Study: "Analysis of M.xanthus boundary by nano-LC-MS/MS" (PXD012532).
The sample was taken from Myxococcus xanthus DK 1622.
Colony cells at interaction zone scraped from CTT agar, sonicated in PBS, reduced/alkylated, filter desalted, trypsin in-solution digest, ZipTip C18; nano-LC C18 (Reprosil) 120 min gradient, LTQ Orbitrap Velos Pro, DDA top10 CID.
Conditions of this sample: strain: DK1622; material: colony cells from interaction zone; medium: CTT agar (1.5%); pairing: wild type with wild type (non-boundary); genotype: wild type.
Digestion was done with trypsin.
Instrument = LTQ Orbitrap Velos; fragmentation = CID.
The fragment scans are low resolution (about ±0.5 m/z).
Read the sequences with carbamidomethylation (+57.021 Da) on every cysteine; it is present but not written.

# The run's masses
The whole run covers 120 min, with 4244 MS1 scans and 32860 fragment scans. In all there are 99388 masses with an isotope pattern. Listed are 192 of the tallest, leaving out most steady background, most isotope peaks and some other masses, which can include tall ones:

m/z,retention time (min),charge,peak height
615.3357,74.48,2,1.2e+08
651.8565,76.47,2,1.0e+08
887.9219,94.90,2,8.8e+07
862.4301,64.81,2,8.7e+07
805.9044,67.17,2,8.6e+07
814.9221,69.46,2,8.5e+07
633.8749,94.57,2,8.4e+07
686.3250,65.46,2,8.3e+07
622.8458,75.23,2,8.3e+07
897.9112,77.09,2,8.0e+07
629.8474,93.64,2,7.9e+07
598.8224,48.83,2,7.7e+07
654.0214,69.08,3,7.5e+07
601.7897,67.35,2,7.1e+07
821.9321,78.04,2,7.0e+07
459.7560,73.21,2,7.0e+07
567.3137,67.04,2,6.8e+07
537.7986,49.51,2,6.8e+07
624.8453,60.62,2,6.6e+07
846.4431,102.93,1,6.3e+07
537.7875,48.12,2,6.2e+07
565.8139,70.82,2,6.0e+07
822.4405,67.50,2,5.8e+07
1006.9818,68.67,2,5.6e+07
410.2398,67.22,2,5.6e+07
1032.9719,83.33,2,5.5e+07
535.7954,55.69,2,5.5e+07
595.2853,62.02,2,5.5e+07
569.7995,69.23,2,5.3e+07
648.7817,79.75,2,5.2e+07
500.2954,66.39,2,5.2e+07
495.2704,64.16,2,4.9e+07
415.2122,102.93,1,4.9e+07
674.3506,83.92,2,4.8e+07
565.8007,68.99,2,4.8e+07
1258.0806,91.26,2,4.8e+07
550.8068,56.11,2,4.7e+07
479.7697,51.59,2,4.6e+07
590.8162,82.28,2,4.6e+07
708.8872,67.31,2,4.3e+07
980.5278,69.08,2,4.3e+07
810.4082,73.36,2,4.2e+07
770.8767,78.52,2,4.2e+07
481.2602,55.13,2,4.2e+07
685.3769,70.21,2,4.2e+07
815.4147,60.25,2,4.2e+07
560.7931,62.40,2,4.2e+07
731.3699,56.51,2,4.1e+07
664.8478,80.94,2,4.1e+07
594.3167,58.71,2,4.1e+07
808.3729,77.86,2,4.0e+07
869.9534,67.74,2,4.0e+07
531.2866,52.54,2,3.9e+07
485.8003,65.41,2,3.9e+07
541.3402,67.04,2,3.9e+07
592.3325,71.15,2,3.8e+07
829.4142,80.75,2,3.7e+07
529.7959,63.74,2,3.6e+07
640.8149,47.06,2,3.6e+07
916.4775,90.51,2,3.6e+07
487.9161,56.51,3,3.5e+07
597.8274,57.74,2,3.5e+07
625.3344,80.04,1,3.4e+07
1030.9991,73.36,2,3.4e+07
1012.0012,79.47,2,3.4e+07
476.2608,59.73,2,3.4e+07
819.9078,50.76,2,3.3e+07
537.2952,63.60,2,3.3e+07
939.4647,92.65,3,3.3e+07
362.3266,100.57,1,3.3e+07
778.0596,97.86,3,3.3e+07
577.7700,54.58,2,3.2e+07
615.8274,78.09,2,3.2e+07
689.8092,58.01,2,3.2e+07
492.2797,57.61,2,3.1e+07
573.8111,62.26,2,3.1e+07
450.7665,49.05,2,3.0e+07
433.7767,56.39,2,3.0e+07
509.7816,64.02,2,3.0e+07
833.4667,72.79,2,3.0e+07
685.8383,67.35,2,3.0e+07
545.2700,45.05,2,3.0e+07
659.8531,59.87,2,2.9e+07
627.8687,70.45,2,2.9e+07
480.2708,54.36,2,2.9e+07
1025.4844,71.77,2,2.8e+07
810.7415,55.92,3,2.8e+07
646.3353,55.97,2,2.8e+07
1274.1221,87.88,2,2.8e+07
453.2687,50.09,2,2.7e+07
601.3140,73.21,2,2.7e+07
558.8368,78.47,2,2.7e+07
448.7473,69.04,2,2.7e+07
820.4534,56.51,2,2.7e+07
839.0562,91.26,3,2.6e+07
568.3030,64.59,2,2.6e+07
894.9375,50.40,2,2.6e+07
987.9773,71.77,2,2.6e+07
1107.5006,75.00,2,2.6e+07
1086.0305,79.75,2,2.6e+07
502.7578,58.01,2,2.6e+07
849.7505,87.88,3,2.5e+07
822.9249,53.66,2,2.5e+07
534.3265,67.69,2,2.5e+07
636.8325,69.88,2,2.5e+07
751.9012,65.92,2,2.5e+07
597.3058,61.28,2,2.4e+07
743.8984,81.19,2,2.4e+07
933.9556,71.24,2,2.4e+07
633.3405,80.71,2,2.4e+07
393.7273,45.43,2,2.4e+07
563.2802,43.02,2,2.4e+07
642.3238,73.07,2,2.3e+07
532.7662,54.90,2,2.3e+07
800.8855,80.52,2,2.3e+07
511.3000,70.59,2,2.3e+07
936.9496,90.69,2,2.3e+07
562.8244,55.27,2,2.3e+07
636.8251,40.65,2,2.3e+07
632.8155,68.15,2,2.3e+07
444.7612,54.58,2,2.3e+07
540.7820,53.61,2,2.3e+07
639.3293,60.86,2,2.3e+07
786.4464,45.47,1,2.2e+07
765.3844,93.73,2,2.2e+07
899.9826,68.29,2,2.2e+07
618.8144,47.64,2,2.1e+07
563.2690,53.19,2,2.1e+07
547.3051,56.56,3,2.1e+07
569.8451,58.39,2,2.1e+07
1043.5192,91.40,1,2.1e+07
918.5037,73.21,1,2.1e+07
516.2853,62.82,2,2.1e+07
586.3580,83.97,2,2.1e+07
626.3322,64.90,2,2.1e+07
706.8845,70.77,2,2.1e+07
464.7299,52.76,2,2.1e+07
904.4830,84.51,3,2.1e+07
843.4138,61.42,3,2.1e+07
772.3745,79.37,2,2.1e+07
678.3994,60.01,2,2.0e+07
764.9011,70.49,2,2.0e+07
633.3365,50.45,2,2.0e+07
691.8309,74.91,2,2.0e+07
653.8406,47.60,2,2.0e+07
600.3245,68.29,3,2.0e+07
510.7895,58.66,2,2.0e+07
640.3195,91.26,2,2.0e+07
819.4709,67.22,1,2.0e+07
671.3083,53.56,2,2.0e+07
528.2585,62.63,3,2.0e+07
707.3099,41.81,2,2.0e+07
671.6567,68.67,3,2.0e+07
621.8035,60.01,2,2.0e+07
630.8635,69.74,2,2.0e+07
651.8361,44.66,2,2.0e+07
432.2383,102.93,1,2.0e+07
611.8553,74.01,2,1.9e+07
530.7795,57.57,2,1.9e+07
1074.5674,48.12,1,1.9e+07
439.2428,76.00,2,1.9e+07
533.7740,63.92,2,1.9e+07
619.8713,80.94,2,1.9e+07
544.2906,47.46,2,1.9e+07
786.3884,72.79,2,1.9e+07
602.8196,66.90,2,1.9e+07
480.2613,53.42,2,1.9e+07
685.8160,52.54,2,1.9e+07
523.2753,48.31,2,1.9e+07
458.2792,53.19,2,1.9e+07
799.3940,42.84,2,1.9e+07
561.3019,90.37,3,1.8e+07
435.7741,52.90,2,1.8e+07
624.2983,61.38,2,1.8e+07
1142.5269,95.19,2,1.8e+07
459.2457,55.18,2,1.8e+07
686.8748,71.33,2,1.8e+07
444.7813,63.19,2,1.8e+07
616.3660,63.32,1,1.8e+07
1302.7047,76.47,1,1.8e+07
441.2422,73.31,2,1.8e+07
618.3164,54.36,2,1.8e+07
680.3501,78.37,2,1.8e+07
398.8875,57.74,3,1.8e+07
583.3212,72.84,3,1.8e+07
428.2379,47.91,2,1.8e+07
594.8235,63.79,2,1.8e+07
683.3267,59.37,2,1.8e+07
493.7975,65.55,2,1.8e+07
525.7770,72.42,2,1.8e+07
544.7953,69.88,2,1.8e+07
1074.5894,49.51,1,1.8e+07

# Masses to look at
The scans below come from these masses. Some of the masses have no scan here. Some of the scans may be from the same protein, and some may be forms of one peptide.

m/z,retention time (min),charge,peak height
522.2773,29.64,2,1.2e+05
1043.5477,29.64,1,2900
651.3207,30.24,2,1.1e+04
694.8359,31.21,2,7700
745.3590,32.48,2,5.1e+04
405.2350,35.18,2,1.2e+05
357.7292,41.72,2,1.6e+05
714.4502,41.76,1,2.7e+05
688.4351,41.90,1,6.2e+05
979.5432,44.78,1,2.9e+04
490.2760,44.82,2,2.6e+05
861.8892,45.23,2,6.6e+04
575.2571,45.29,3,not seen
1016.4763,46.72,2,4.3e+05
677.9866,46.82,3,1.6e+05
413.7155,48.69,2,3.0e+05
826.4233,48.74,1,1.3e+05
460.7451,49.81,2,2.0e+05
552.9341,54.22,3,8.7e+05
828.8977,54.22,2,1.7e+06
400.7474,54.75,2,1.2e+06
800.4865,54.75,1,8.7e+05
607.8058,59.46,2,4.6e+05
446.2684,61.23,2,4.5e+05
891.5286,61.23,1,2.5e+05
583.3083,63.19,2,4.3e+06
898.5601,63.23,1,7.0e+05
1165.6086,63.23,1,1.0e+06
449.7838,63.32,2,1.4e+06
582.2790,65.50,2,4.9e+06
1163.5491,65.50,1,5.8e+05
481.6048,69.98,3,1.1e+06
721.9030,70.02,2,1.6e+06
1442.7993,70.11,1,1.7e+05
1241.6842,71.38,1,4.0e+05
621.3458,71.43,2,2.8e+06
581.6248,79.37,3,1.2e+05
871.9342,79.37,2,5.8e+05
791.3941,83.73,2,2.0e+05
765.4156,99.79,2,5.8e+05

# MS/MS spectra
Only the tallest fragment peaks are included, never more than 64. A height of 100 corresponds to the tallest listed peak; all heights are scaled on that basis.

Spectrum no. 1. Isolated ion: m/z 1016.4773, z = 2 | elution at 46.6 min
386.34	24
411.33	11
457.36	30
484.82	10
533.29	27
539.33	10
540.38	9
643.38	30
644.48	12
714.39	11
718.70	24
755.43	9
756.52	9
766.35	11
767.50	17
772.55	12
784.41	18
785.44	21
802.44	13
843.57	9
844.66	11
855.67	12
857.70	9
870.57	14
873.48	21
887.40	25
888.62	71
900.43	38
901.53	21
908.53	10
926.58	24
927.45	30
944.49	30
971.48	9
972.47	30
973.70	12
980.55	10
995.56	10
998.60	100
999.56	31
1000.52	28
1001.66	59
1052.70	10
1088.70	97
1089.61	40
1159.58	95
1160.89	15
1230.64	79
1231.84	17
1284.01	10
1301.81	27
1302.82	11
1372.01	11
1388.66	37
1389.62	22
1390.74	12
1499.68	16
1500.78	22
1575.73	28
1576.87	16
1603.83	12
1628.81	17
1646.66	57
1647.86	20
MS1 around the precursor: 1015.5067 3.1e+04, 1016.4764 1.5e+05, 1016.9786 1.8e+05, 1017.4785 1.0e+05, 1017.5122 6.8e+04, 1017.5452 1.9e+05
ID: ADEINTSAAASTGAEGEAPAAK
ID confidence: confident
From: Small ribosomal subunit protein uS11 (rpsK, Q1D750)
Peaks accounted for:
- 1088.70: y12
- 1159.58: y13
- 1230.64: y14
- 1001.66: y11
- 1646.66: b18
- 1089.61: y12 iso1
- 900.43: y10
- 1388.66: y16
- 643.38: y7
- 927.45: b10-NH3
- 457.36: y5
- 944.49: b10
- 1575.73: b17
- 1301.81: y15
- 386.34: y4
- 785.44: b8-NH3
- 873.48: b9
- 901.53: y10 iso1
- 784.41: b8-H2O
- 1628.81: b18-H2O
- 1576.87: b17 iso1
- 802.44: b8
- 1603.83: y18
- 772.55: y8
- 1302.82: y15 iso1
- 714.39: b7-NH3
- 411.33: b4-H2O
- 843.57: y9
- 755.43: y8-NH3

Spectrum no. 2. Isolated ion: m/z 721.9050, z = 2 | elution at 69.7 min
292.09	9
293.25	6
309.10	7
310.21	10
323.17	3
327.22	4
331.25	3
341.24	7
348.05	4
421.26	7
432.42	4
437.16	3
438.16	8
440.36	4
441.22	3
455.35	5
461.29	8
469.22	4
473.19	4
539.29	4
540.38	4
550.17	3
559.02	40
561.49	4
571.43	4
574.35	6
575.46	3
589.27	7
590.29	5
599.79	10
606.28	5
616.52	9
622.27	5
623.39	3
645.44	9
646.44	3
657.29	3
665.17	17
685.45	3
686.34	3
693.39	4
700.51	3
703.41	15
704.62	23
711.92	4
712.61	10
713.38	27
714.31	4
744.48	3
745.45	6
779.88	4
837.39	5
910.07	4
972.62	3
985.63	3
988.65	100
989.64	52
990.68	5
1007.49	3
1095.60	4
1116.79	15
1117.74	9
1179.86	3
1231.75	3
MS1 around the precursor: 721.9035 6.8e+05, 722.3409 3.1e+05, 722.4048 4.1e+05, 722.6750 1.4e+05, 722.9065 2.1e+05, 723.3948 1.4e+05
ID: NPDKPFVAILGGSK
ID confidence: confident
From: Phosphoglycerate kinase (pgk, Q1D8J0)
Peaks accounted for:
- 988.65: y10
- 989.64: y10 iso1
- 559.02: y11^2
- 665.17: y13^2
- 1116.79: y11
- 310.21: b3-NH3
- 1117.74: y11 iso1
- 616.52: y12^2
- 645.44: y7
- 461.29: y5
- 438.16: b4-NH3
- 309.10: b3-H2O
- 574.35: y6
- 455.35: b4
- 1095.60: b10
- 327.22: b3
- 744.48: y8
- 1231.75: y12
- 331.25: y4-NH3
- 646.44: y7 iso1

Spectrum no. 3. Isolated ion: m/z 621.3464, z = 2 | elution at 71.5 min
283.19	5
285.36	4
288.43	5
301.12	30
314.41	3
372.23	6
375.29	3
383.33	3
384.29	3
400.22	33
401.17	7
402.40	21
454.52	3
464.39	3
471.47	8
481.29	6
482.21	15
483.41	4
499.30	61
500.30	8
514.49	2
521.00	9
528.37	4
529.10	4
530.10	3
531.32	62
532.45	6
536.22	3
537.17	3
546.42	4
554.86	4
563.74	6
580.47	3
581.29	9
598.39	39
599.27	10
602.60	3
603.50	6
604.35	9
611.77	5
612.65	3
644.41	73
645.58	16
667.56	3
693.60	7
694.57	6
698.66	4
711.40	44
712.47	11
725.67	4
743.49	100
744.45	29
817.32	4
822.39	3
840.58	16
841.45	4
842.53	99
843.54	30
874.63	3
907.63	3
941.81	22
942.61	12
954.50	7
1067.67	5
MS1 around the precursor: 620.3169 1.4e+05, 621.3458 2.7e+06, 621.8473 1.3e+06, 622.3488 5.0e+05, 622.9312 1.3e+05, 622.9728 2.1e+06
ID: DGQVVVLENLR
ID confidence: confident
From: Phosphoglycerate kinase (pgk, Q1D8J0)
Peaks accounted for:
- 743.49: y6
- 842.53: y7
- 644.41: y5
- 531.32: y4
- 499.30: b5
- 711.40: b7
- 598.39: b6
- 400.22: b4
- 301.12: b3
- 843.54: y7 iso1
- 744.45: y6 iso1
- 402.40: y3
- 645.58: y5 iso1
- 840.58: b8
- 482.21: b5-NH3
- 712.47: b7 iso1
- 599.27: b6 iso1
- 581.29: b6-NH3
- 471.47: y8^2
- 500.30: b5 iso1
- 954.50: b9
- 401.17: b4 iso1
- 532.45: y4 iso1
- 481.29: b5-H2O
- 283.19: b3-H2O
- 1067.67: b10
- 841.45: b8 iso1
- 483.41: b5-NH3 iso1
- 384.29: y3-H2O
- 822.39: b8-H2O
- 383.33: b4-NH3

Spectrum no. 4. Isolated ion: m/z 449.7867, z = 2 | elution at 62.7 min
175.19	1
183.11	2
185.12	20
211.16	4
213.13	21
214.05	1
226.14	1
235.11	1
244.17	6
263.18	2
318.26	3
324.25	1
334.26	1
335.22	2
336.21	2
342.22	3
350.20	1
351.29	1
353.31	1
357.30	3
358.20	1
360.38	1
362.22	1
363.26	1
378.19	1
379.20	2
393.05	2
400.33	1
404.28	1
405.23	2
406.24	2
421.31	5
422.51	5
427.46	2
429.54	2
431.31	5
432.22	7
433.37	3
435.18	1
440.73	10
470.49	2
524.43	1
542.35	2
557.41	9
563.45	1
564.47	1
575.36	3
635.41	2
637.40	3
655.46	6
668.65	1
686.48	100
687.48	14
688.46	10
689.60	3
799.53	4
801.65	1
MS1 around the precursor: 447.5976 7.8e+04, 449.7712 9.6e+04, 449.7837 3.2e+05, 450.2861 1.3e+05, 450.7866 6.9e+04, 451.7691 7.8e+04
ID: VIESLLPK
ID confidence: confident
From: Phosphoglycerate kinase (pgk, Q1D8J0)
Peaks accounted for:
- 686.48: y6
- 213.13: b2
- 185.12: a2
- 687.48: y6 iso1
- 440.73: precursor-H2O^2
- 557.41: y5
- 655.46: b6
- 244.17: y2
- 799.53: y7
- 357.30: y3
- 637.40: b6-H2O
- 342.22: b3
- 358.20: y3 iso1

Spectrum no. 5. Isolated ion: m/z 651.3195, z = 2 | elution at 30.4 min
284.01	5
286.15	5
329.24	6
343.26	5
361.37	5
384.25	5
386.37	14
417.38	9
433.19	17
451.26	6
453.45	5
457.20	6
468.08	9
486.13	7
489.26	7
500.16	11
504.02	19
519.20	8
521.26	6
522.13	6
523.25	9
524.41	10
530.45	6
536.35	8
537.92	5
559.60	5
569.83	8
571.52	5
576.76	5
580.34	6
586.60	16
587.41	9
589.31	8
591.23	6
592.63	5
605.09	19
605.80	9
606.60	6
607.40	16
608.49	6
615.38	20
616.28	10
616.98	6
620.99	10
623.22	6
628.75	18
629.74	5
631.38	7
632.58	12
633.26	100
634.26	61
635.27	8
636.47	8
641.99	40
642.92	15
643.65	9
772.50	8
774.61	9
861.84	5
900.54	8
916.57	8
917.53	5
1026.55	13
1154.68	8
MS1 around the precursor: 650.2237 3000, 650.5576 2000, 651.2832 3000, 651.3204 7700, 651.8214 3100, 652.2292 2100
Against scan 1, the neutral mass is about 730.32 Da lighter. Recurring here: scan 1's y4, y7, y8 and y10. Moved by the same mass: that scan's b18 to 916.57 (b11 here).
ID: AAASTGAEGEAPAAK
ID confidence: confident
From: Small ribosomal subunit protein uS11 (rpsK, Q1D750)
Peaks accounted for:
- 641.99: precursor-H2O^2
- 586.60: y6
- 386.37: y4
- 643.65: y7
- 900.54: y10
- 916.57: b11
- 772.50: y8
- 530.45: b7
- 384.25: b5-H2O
- 917.53: b11 iso1

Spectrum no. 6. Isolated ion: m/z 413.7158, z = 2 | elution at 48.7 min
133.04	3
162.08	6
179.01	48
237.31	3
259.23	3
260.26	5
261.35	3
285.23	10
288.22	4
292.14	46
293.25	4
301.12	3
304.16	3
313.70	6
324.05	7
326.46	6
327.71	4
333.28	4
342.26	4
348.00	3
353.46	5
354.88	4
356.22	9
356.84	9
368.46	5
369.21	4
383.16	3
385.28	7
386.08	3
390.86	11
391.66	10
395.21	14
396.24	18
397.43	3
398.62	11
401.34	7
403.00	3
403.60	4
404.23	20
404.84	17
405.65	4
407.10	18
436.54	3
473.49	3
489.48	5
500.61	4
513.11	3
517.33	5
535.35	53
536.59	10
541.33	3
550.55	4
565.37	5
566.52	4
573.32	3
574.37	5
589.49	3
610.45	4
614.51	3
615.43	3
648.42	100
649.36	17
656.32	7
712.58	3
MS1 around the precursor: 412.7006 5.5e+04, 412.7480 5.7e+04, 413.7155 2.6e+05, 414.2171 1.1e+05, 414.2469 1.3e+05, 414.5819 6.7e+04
ID: GLGHAVLC
ID confidence: fairly confident
From: UTP--glucose-1-phosphate uridylyltransferase (galU, Q1DCE1)
Peaks accounted for:
- 648.42: b7
- 535.35: b6
- 179.01: y1
- 292.14: y2
- 404.84: precursor-H2O^2
- 649.36: b7 iso1
- 656.32: y6
- 517.33: b6-H2O

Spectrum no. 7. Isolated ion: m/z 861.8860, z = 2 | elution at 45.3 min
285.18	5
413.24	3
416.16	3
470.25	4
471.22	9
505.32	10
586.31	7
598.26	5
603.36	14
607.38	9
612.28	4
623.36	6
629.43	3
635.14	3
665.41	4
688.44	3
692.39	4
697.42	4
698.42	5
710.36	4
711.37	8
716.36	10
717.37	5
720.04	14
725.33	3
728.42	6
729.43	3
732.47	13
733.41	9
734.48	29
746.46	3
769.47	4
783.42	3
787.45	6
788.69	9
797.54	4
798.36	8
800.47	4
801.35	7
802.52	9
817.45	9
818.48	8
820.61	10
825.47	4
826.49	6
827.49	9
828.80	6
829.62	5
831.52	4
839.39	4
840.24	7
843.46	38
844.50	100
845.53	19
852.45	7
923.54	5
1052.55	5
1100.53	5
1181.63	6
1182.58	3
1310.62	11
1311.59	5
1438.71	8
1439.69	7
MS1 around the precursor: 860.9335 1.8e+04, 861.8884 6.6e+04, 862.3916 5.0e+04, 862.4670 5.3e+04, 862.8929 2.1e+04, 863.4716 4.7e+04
ID: FHKEEEANDETFAR
ID confidence: fairly confident
From: Phosphoglycerate kinase (pgk, Q1D8J0)
Peaks accounted for:
- 843.46: a7
- 720.04: y12^2
- 1310.62: y11
- 788.69: y13^2
- 1438.71: y12
- 852.45: y7
- 1439.69: y12 iso1
- 623.36: y5
- 1181.63: y10
- 1311.59: y11 iso1
- 923.54: y8
- 285.18: b2
- 1100.53: b9
- 1052.55: y9
- 800.47: b6
- 783.42: b6-NH3
- 413.24: b3
- 1182.58: y10 iso1

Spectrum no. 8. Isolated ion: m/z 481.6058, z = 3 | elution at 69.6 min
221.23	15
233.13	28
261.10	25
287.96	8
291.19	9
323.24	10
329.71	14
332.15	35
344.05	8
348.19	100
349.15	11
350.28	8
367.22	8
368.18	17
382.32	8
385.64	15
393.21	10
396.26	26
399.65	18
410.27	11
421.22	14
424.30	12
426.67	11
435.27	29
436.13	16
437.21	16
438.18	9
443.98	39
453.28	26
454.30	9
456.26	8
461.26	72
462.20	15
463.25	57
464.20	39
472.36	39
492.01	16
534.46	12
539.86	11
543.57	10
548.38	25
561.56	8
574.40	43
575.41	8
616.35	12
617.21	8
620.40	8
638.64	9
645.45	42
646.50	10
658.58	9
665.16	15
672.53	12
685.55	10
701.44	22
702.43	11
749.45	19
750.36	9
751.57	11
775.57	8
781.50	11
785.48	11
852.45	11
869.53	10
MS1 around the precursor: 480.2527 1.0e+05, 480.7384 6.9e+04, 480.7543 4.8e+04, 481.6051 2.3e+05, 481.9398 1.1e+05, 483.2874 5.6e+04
Same neutral mass as scan 2, in a different charge state and at about the same time. Shared peaks include scan 2's y5, y6, y7, y12^2 and y13^2.
ID: NPDKPFVAILGGSK
ID confidence: confident
From: Phosphoglycerate kinase (pgk, Q1D8J0)
Peaks accounted for:
- 348.19: y4
- 461.26: y5
- 574.40: y6
- 645.45: y7
- 443.98: y13^3
- 435.27: b8^2
- 548.38: b10^2
- 399.65: b7^2
- 492.01: b9^2
- 665.16: y13^2
- 462.20: y5 iso1
- 616.35: y12^2
- 323.24: y7^2
- 646.50: y7 iso1
- 869.53: b8
- 291.19: y3
- 575.41: y6 iso1
- 287.96: y6^2

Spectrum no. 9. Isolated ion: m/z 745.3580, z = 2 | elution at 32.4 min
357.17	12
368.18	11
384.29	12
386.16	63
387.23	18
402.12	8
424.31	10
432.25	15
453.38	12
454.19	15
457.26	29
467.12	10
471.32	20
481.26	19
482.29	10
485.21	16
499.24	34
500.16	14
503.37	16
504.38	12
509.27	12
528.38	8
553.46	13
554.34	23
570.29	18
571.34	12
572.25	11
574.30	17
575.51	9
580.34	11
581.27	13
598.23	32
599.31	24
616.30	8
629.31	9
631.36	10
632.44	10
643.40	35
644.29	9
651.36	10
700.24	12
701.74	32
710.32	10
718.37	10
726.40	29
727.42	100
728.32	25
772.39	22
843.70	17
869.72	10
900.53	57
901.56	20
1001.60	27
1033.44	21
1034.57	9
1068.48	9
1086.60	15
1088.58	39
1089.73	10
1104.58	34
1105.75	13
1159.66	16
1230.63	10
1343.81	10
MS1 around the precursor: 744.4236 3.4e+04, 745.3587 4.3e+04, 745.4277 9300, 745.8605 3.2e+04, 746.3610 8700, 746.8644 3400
Against scan 5, the neutral mass is about 188.08 Da heavier. Shared peaks include that scan's y4, y7, y8 and y10. Moved by the same mass: scan 5's b7 to 718.37 (b9 here), b11 to 1104.58 (b13 here).
ID: TSAAASTGAEGEAPAAK
ID confidence: confident
From: Small ribosomal subunit protein uS11 (rpsK, Q1D750)
Peaks accounted for:
- 386.16: y4
- 900.53: y10
- 1088.58: y12
- 643.40: y7
- 1104.58: b13
- 457.26: y5
- 1001.60: y11
- 772.39: y8
- 1033.44: b12
- 471.32: b6-H2O
- 901.56: y10 iso1
- 387.23: y4 iso1
- 1159.66: y13
- 1086.60: b13-H2O
- 1105.75: b13 iso1
- 384.29: b5-H2O
- 580.34: y13^2
- 718.37: b9
- 1230.63: y14
- 1089.73: y12 iso1
- 1343.81: b16
- 651.36: y15^2
- 1034.57: b12 iso1
- 629.31: b8-H2O
- 644.29: y7 iso1
- 402.12: b5

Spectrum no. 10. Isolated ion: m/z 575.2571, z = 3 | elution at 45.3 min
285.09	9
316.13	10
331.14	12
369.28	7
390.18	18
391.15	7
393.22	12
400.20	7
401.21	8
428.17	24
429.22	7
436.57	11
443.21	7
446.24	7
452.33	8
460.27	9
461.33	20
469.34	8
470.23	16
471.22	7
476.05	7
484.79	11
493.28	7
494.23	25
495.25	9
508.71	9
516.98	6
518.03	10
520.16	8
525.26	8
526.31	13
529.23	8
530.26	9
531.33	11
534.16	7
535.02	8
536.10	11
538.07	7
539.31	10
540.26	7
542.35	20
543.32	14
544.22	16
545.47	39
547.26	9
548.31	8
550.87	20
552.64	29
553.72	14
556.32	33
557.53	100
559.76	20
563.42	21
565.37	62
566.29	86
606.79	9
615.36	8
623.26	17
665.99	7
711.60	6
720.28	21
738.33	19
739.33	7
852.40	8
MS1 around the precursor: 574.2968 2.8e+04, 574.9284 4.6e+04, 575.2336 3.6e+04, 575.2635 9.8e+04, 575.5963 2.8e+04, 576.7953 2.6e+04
ID: FHKEEEANDETFAR selected as M+1
ID confidence: tentative
Competing matches: FHKEEEAN[Deamidated]DETFAR - doubtful
From: Phosphoglycerate kinase (pgk, Q1D8J0), if the peptide is right
Peaks accounted for, taking the likeliest candidate:
- 494.23: y4
- 720.28: y6-H2O or y12^2
- 550.87: b9^2
- 738.33: y6
- 623.26: y5
- 393.22: y3
- 495.25: y4 iso1
- 285.09: b2
- 852.40: y7
- 525.26: b4-NH3
- 615.36: b10^2
- 665.99: b11^2

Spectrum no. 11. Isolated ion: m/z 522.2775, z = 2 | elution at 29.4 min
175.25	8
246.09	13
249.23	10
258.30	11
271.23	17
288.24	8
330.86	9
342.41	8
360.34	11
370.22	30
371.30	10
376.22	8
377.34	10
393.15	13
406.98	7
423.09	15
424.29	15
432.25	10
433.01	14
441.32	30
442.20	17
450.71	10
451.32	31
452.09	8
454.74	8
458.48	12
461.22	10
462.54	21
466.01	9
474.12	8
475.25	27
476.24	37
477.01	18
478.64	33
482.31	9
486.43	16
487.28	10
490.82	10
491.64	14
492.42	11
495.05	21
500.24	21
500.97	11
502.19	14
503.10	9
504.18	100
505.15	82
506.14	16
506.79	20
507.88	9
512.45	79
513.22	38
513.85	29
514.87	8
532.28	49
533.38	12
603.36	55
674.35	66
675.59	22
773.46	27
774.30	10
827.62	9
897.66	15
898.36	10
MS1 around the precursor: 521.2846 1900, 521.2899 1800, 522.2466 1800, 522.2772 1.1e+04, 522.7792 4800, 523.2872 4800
ID: AAQVAAGDAAAK
ID confidence: confident
From: Small ribosomal subunit protein uS11 (rpsK, Q1D750)
Peaks accounted for:
- 512.45: b6
- 674.35: y8
- 603.36: y7
- 532.28: y6
- 451.32: y10^2
- 370.22: b4
- 441.32: b5
- 773.46: y9
- 475.25: y5
- 271.23: b3
- 533.38: y6 iso1
- 360.34: y4
- 774.30: y9 iso1
- 371.30: b4 iso1

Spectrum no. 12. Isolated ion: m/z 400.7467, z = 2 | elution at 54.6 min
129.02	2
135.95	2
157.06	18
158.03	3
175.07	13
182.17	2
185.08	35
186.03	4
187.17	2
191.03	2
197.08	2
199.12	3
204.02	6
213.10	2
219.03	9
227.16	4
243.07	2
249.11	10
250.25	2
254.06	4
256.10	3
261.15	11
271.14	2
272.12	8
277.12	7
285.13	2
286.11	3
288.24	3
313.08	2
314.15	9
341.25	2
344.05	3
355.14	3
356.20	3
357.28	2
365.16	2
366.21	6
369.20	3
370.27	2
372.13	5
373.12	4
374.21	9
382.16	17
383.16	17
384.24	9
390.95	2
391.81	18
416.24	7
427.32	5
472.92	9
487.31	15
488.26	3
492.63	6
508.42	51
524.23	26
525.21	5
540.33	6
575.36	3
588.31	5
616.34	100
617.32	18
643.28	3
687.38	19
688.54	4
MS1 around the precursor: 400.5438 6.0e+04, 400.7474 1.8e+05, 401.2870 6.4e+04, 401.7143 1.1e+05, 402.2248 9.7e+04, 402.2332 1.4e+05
ID: LAELLGGK
ID confidence: confident
From: Phosphoglycerate kinase (pgk, Q1D8J0)
Peaks accounted for:
- 616.34: y6
- 185.08: b2
- 687.38: y7
- 157.06: a2
- 617.32: y6 iso1
- 391.81: precursor-H2O^2
- 487.31: y5
- 261.15: y3
- 314.15: b3
- 374.21: y4
- 204.02: y2
- 540.33: b5
- 427.32: b4
- 688.54: y7 iso1
- 286.11: a3
- 488.26: y5 iso1

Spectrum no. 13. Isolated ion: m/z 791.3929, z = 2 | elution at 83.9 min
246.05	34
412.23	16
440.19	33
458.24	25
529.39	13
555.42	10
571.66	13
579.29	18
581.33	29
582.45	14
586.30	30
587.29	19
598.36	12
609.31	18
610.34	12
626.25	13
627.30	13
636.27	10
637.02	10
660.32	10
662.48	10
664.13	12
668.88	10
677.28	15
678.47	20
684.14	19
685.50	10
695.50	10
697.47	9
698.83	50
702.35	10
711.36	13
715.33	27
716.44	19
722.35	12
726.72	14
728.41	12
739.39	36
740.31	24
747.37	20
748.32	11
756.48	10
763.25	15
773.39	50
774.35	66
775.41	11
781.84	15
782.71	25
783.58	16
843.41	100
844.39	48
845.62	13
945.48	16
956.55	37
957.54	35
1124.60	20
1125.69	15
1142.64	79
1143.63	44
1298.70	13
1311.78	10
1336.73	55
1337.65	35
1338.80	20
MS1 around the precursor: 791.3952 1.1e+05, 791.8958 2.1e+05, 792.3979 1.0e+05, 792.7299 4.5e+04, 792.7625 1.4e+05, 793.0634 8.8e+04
ID: WPGVWIGAEGAPDAR
ID confidence: confident
From: Octanoyltransferase (lipB, Q9X6X4)
Peaks accounted for:
- 843.41: y9
- 1142.64: y11
- 1336.73: b13
- 698.83: y14^2
- 844.39: y9 iso1
- 1143.63: y11 iso1
- 956.55: y10
- 739.39: b6
- 1337.65: b13 iso1
- 246.05: y2
- 440.19: b4
- 586.30: y6
- 715.33: y7
- 458.24: y4
- 1124.60: b11
- 412.23: a4
- 1125.69: b11 iso1
- 529.39: y5
- 626.25: b5
- 711.36: a6
- 1298.70: y13
- 598.36: a5

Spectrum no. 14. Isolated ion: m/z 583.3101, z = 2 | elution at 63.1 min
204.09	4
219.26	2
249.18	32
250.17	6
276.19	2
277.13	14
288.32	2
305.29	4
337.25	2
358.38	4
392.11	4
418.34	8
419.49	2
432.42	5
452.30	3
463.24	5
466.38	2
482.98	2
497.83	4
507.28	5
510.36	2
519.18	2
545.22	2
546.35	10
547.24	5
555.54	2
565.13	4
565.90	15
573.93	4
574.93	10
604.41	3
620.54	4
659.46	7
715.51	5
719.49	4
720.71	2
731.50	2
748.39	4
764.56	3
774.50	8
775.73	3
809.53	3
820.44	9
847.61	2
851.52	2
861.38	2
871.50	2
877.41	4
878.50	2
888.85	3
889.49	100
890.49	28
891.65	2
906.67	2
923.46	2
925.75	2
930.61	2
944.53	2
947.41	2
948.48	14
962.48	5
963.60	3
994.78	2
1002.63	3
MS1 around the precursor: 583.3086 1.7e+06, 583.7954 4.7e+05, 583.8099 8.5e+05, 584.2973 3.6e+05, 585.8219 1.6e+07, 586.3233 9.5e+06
ID: YIDDLQLTGK
ID confidence: confident
From: Phosphoglycerate kinase (pgk, Q1D8J0)
Peaks accounted for:
- 889.49: y8
- 249.18: a2
- 890.49: y8 iso1
- 277.13: b2
- 546.35: y5
- 774.50: y7
- 418.34: y4
- 659.46: y6
- 507.28: b4
- 962.48: b8
- 547.24: y5 iso1
- 204.09: y2
- 305.29: y3
- 748.39: b6
- 392.11: b3
- 1002.63: y9
- 963.60: b8 iso1
- 861.38: b7
- 944.53: b8-H2O
- 871.50: y8-H2O
- 419.49: y4 iso1

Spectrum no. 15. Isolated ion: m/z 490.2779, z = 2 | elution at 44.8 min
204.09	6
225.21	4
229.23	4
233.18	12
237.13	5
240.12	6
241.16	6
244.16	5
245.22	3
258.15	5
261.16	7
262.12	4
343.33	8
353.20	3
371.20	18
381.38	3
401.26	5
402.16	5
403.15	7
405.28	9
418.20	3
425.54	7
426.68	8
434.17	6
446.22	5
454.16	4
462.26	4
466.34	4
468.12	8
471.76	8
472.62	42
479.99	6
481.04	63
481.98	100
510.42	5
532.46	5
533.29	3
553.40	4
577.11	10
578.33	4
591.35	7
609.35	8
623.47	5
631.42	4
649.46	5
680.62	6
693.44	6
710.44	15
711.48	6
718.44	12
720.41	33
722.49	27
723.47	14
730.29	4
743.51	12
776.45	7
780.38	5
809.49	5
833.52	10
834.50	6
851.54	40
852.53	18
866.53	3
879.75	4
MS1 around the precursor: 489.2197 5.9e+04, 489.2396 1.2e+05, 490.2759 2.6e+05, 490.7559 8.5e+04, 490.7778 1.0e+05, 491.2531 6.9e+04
ID: KEIEYLGK
ID confidence: fairly confident
From: Phosphoglycerate kinase (pgk, Q1D8J0)
Peaks accounted for:
- 481.04: precursor-H2O^2
- 851.54: y7
- 722.49: y6
- 852.53: y7 iso1
- 371.20: b3
- 723.47: y6 iso1
- 833.52: b7
- 343.33: a3
- 609.35: y5
- 591.35: y5-H2O
- 776.45: b6
- 241.16: b2-NH3
- 240.12: b2-H2O
- 204.09: y2
- 258.15: b2

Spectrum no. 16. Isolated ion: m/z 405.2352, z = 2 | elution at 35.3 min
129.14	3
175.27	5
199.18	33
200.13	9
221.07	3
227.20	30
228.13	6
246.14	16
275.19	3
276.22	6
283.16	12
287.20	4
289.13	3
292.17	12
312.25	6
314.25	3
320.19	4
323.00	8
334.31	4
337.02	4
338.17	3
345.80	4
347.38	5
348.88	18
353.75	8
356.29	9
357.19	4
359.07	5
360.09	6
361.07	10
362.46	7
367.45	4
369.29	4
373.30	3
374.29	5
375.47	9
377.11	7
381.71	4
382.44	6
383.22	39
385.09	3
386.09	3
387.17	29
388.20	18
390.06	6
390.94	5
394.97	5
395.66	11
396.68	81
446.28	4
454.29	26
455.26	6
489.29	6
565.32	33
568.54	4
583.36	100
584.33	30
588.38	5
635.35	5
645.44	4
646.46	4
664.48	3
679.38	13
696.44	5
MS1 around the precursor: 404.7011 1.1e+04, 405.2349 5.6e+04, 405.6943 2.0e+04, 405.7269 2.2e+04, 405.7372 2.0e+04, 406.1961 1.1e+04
ID: LLEAAHR
ID confidence: confident
From: Phosphoglycerate kinase (pgk, Q1D8J0)
Peaks accounted for:
- 583.36: y5
- 396.68: precursor-H2O^2
- 383.22: y3
- 199.18: a2
- 227.20: b2
- 584.33: y5 iso1
- 454.29: y4
- 348.88: y6^2
- 679.38: y6-NH3
- 292.17: y5^2
- 283.16: y5-H2O^2
- 356.29: b3
- 455.26: y4 iso1
- 312.25: y2
- 175.27: y1
- 635.35: b6
- 696.44: y6

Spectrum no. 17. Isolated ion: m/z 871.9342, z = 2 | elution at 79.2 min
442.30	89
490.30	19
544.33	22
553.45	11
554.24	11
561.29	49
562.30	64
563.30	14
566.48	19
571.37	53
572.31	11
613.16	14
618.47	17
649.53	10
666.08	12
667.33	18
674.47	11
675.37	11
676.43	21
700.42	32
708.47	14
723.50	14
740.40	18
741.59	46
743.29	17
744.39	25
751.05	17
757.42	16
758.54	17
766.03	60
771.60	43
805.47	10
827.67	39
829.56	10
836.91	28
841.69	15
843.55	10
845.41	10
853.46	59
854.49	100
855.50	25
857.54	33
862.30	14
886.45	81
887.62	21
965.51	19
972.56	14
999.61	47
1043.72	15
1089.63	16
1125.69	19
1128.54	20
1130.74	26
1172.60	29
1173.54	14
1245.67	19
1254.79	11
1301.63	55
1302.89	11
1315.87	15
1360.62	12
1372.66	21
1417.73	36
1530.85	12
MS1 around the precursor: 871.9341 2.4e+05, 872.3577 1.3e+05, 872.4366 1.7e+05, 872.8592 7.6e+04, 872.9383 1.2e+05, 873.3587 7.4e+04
ID: VLLGDDMIDAEEPGIR
ID confidence: confident
From: UTP--glucose-1-phosphate uridylyltransferase (galU, Q1DCE1)
Peaks accounted for:
- 442.30: y4
- 886.45: y8
- 766.03: y14^2
- 1301.63: b12
- 571.37: y5
- 999.61: y9
- 771.60: y7
- 1417.73: y13
- 857.54: b8
- 700.42: y6
- 1172.60: b11
- 1130.74: y10
- 744.39: b7
- 887.62: y8 iso1
- 1245.67: y11
- 972.56: b9
- 1173.54: b11 iso1
- 1360.62: y12
- 1530.85: y14
- 572.31: y5 iso1

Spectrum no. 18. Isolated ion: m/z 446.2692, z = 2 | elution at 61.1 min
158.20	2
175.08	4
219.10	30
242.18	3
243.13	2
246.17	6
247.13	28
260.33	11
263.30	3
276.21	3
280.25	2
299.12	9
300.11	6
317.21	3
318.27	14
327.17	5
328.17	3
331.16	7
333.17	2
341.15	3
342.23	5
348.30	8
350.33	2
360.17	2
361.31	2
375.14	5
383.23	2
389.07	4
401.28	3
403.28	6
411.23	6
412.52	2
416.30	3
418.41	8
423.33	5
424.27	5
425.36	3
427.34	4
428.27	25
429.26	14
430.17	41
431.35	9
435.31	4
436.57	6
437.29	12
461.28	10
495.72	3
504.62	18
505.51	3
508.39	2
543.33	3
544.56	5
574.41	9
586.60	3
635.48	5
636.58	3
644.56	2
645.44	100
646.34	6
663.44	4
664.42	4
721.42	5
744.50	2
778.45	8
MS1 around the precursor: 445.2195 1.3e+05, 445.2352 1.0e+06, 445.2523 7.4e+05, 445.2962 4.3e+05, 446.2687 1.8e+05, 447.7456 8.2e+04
Against scan 2, this peptide measures about 551.27 Da lighter. The peaks in common include that scan's y5, y6, y7 and y8.
ID: FVAILGGSK
ID confidence: confident
From: Phosphoglycerate kinase (pgk, Q1D8J0)
Peaks accounted for:
- 645.44: y7
- 219.10: a2
- 247.13: b2
- 318.27: b3
- 437.29: precursor-H2O^2
- 461.28: y5
- 574.41: y6
- 431.35: b4
- 348.30: y4
- 646.34: y7 iso1
- 744.50: y8

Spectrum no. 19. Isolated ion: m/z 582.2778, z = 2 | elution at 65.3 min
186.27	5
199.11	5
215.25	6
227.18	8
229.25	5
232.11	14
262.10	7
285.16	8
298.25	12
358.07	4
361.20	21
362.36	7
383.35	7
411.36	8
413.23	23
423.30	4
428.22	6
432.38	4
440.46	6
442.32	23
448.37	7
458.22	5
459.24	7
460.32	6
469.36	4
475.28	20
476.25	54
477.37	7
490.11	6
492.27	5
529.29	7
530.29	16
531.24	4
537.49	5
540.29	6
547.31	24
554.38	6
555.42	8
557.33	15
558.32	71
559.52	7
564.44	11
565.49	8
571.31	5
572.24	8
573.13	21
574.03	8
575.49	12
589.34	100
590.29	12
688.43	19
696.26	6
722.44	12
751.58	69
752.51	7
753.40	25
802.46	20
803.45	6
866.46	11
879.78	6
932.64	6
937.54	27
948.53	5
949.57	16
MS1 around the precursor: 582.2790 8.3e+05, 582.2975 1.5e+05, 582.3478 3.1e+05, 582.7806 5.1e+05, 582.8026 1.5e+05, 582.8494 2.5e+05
ID: VDFNVPMEGR
ID confidence: confident
From: Phosphoglycerate kinase (pgk, Q1D8J0)
Peaks accounted for:
- 589.34: y5
- 558.32: b5-NH3
- 476.25: b4
- 547.31: a5
- 361.20: y3
- 475.28: y4-NH3 or y8^2
- 802.46: y7
- 688.43: y6
- 949.57: y8
- 557.33: b5-H2O
- 232.11: y2
- 590.29: y5 iso1
- 575.49: b5
- 572.24: y5-NH3
- 448.37: a4
- 477.37: b4 iso1
- 459.24: b4-NH3
- 803.45: b7
- 571.31: y5-H2O
- 458.22: b4-H2O
- 492.27: y4

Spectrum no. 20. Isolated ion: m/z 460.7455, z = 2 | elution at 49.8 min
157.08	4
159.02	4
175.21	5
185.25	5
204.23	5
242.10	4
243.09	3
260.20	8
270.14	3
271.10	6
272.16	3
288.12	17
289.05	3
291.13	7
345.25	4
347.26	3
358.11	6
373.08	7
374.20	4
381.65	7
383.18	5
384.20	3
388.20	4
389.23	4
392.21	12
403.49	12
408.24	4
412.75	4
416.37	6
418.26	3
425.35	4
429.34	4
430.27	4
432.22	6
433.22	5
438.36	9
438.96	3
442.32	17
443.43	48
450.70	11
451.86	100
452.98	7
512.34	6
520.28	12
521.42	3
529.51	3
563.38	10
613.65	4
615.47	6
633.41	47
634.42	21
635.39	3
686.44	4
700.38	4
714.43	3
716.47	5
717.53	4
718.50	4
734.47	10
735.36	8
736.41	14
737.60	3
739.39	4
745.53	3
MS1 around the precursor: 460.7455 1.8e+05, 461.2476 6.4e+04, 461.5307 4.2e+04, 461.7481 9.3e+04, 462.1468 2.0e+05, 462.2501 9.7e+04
ID: WTIQTSGK
ID confidence: confident
From: Adventurous gliding motility protein AgmX (agmX, Q1D2V2)
Peaks accounted for:
- 451.86: precursor-H2O^2
- 633.41: y6
- 634.42: y6 iso1
- 288.12: b2
- 520.28: y5
- 392.21: y4
- 734.47: y7
- 260.20: a2
- 291.13: y3
- 512.34: b4-NH3
- 204.23: y2
- 383.18: b3-H2O
- 716.47: y7-H2O
- 700.38: b6-NH3
- 270.14: b2-H2O
- 521.42: y5 iso1

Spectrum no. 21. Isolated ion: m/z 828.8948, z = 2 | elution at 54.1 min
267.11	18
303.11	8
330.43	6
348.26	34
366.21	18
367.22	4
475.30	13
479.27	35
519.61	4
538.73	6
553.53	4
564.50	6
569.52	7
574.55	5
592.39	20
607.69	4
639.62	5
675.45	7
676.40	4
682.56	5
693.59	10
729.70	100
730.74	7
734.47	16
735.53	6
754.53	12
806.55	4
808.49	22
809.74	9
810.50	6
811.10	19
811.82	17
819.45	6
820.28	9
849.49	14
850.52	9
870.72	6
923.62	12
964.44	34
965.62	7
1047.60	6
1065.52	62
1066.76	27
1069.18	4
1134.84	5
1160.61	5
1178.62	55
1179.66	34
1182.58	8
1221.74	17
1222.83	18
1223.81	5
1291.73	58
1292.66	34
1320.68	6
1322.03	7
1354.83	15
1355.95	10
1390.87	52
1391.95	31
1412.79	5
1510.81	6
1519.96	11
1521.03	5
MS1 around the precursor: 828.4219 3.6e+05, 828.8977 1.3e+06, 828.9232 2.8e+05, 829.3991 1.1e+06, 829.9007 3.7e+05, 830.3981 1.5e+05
ID: HEVILTDDCVGDGVK
ID confidence: confident
From: Phosphoglycerate kinase (pgk, Q1D8J0)
Peaks accounted for:
- 1065.52: y10
- 1291.73: y12
- 1178.62: y11
- 1390.87: y13
- 479.27: b4
- 1292.66: y12 iso1
- 348.26: b3-H2O
- 964.44: y9
- 1179.66: y11 iso1
- 1391.95: y13 iso1
- 808.49: b7
- 592.39: b5
- 267.11: b2
- 366.21: b3
- 1221.74: b11-H2O
- 734.47: y7
- 1354.83: b12
- 849.49: y8
- 475.30: y5
- 923.62: b8
- 1519.96: y14
- 1355.95: b12 iso1
- 693.59: b6
- 850.52: y8 iso1
- 820.28: precursor-H2O^2
- 303.11: y3
- 1182.58: b10
- 965.62: y9 iso1
- 675.45: b6-H2O
- 1047.60: y10-H2O
- 564.50: a5
- 1510.81: b14
- 735.53: y7 iso1
- 1160.61: y11-H2O
- 1521.03: y14 iso1
- 367.22: b3 iso1

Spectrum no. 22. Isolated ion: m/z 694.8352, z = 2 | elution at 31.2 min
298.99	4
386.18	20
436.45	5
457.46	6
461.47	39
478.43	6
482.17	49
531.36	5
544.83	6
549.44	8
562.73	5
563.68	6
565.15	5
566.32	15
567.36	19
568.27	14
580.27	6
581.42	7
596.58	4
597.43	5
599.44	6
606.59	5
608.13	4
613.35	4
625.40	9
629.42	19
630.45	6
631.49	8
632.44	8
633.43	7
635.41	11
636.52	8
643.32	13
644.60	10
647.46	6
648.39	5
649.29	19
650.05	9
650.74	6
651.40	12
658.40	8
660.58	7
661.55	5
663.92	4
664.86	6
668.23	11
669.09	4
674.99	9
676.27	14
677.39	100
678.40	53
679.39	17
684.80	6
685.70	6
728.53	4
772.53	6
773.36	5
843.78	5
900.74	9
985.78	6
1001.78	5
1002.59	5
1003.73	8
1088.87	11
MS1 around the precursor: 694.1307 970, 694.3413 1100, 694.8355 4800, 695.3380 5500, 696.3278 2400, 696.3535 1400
Relative to scan 5, the neutral mass is about 87.03 Da heavier. Shared peaks include that scan's y8 and y10. Shifted by that mass: scan 5's b11 to 1003.73 (b12 here).
ID: SAAASTGAEGEAPAAK
ID confidence: confident
From: Small ribosomal subunit protein uS11 (rpsK, Q1D750)
Peaks accounted for:
- 461.47: a6
- 1088.87: y12
- 900.74: y10
- 1003.73: b12
- 457.46: y5
- 772.53: y8
- 985.78: b12-H2O
- 599.44: b8-H2O
- 843.78: y9
- 1001.78: y11
- 728.53: b9-H2O

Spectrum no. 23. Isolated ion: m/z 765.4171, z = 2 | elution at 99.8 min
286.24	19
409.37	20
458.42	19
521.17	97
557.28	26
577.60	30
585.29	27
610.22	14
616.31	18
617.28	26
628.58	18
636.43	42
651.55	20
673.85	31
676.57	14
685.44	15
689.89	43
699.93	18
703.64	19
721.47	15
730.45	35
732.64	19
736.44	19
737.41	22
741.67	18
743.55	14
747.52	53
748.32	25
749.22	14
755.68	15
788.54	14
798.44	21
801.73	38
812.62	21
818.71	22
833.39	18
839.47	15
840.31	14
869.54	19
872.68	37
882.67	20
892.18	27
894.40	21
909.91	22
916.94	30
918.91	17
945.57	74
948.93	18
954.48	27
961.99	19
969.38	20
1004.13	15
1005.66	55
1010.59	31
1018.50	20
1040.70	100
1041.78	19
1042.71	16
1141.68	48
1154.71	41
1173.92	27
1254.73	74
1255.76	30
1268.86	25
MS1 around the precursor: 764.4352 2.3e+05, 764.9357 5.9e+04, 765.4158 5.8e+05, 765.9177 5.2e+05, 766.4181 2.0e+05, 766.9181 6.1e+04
ID: YVLPPDIFPILEN
ID confidence: tentative
From: UTP--glucose-1-phosphate uridylyltransferase (galU, Q1DCE1), if the peptide is right
Peaks accounted for:
- 945.57: b8
- 1154.71: y10
- 585.29: y5
- 1268.86: b11
- 798.44: b7
- 732.64: y6
- 685.44: b6

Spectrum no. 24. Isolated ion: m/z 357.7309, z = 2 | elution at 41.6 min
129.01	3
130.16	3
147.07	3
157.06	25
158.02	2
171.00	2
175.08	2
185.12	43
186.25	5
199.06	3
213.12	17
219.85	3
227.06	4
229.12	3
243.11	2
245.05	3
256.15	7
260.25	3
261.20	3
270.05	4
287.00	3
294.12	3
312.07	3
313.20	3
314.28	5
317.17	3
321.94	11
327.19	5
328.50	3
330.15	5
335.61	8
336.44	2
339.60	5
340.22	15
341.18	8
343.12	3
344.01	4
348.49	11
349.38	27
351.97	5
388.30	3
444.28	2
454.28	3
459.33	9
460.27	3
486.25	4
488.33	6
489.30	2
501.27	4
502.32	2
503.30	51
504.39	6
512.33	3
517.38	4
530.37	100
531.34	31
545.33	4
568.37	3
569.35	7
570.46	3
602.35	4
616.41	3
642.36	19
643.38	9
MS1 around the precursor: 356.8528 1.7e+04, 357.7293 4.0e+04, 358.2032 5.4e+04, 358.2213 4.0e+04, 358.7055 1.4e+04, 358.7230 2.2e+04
ID: ALAAAGLK
ID confidence: confident
From: Small ribosomal subunit protein uS11 (rpsK, Q1D750)
Peaks accounted for:
- 530.37: y6
- 185.12: b2
- 531.34: y6 iso1
- 157.06: a2
- 348.49: precursor-H2O^2
- 459.33: y5
- 643.38: y7
- 256.15: b3
- 327.19: b4
- 147.07: y1
- 388.30: y4
- 317.17: y3
- 568.37: b7
- 460.27: y5 iso1
- 260.25: y2

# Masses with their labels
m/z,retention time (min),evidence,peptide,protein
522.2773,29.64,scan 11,AAQVAAGDAAAK,rpsK
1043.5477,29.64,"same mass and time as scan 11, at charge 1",AAQVAAGDAAAK,rpsK
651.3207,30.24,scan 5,AAASTGAEGEAPAAK,rpsK
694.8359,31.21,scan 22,SAAASTGAEGEAPAAK,rpsK
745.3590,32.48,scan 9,TSAAASTGAEGEAPAAK,rpsK
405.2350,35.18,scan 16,LLEAAHR,pgk
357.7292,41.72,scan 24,ALAAAGLK,rpsK
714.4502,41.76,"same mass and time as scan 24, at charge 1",ALAAAGLK,rpsK
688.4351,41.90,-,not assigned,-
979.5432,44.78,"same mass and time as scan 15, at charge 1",KEIEYLGK,pgk
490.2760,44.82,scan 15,KEIEYLGK,pgk
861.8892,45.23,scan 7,FHKEEEANDETFAR,pgk
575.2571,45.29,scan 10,FHKEEEANDETFAR selected as M+1 (uncertain),"pgk, if the peptide is right"
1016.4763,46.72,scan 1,ADEINTSAAASTGAEGEAPAAK,rpsK
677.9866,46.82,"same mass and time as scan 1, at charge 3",ADEINTSAAASTGAEGEAPAAK,rpsK
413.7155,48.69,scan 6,GLGHAVLC,galU
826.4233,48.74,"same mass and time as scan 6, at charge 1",GLGHAVLC,galU
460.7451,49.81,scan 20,WTIQTSGK,agmX
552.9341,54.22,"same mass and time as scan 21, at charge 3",HEVILTDDCVGDGVK,pgk
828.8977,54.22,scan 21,HEVILTDDCVGDGVK,pgk
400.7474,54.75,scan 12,LAELLGGK,pgk
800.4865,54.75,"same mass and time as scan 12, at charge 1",LAELLGGK,pgk
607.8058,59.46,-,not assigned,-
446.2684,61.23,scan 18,FVAILGGSK,pgk
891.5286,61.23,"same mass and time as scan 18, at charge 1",FVAILGGSK,pgk
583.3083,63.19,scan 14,YIDDLQLTGK,pgk
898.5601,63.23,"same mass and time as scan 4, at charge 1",VIESLLPK,pgk
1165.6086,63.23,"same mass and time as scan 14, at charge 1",YIDDLQLTGK,pgk
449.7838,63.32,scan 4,VIESLLPK,pgk
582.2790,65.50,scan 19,VDFNVPMEGR,pgk
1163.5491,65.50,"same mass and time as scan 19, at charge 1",VDFNVPMEGR,pgk
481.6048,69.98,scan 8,NPDKPFVAILGGSK,pgk
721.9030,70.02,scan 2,NPDKPFVAILGGSK,pgk
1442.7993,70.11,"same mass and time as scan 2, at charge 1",NPDKPFVAILGGSK,pgk
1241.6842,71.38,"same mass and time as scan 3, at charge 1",DGQVVVLENLR,pgk
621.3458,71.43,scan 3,DGQVVVLENLR,pgk
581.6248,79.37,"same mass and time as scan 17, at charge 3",VLLGDDMIDAEEPGIR,galU
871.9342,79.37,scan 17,VLLGDDMIDAEEPGIR,galU
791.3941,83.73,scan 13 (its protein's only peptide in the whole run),WPGVWIGAEGAPDAR,lipB (rests on one peptide)
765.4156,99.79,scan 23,YVLPPDIFPILEN (only a guess),"galU, if the peptide is right"

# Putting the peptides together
- Scans 1, 5, 9, 11, 22 and 24: 6 peptides of Small ribosomal subunit protein uS11 (rpsK, Q1D750). These scans cover residues 2-23, 79-90 and 116-123 of its 146 residues.
- Scans 2, 3, 4, 7, 8, 12, 14, 15, 16, 18, 19 and 21: 11 peptides of Phosphoglycerate kinase (pgk, Q1D8J0). These scans cover residues 4-13, 19-28, 78-100, 108-132, 174-181, 185-198, 205-212 and 250-256 of its 395 residues. Scan 10 may belong here too.
- Scans 6 and 17: 2 peptides of UTP--glucose-1-phosphate uridylyltransferase (galU, Q1DCE1). These scans cover residues 117-124 and 136-151 of its 300 residues. Scan 23 may belong here too.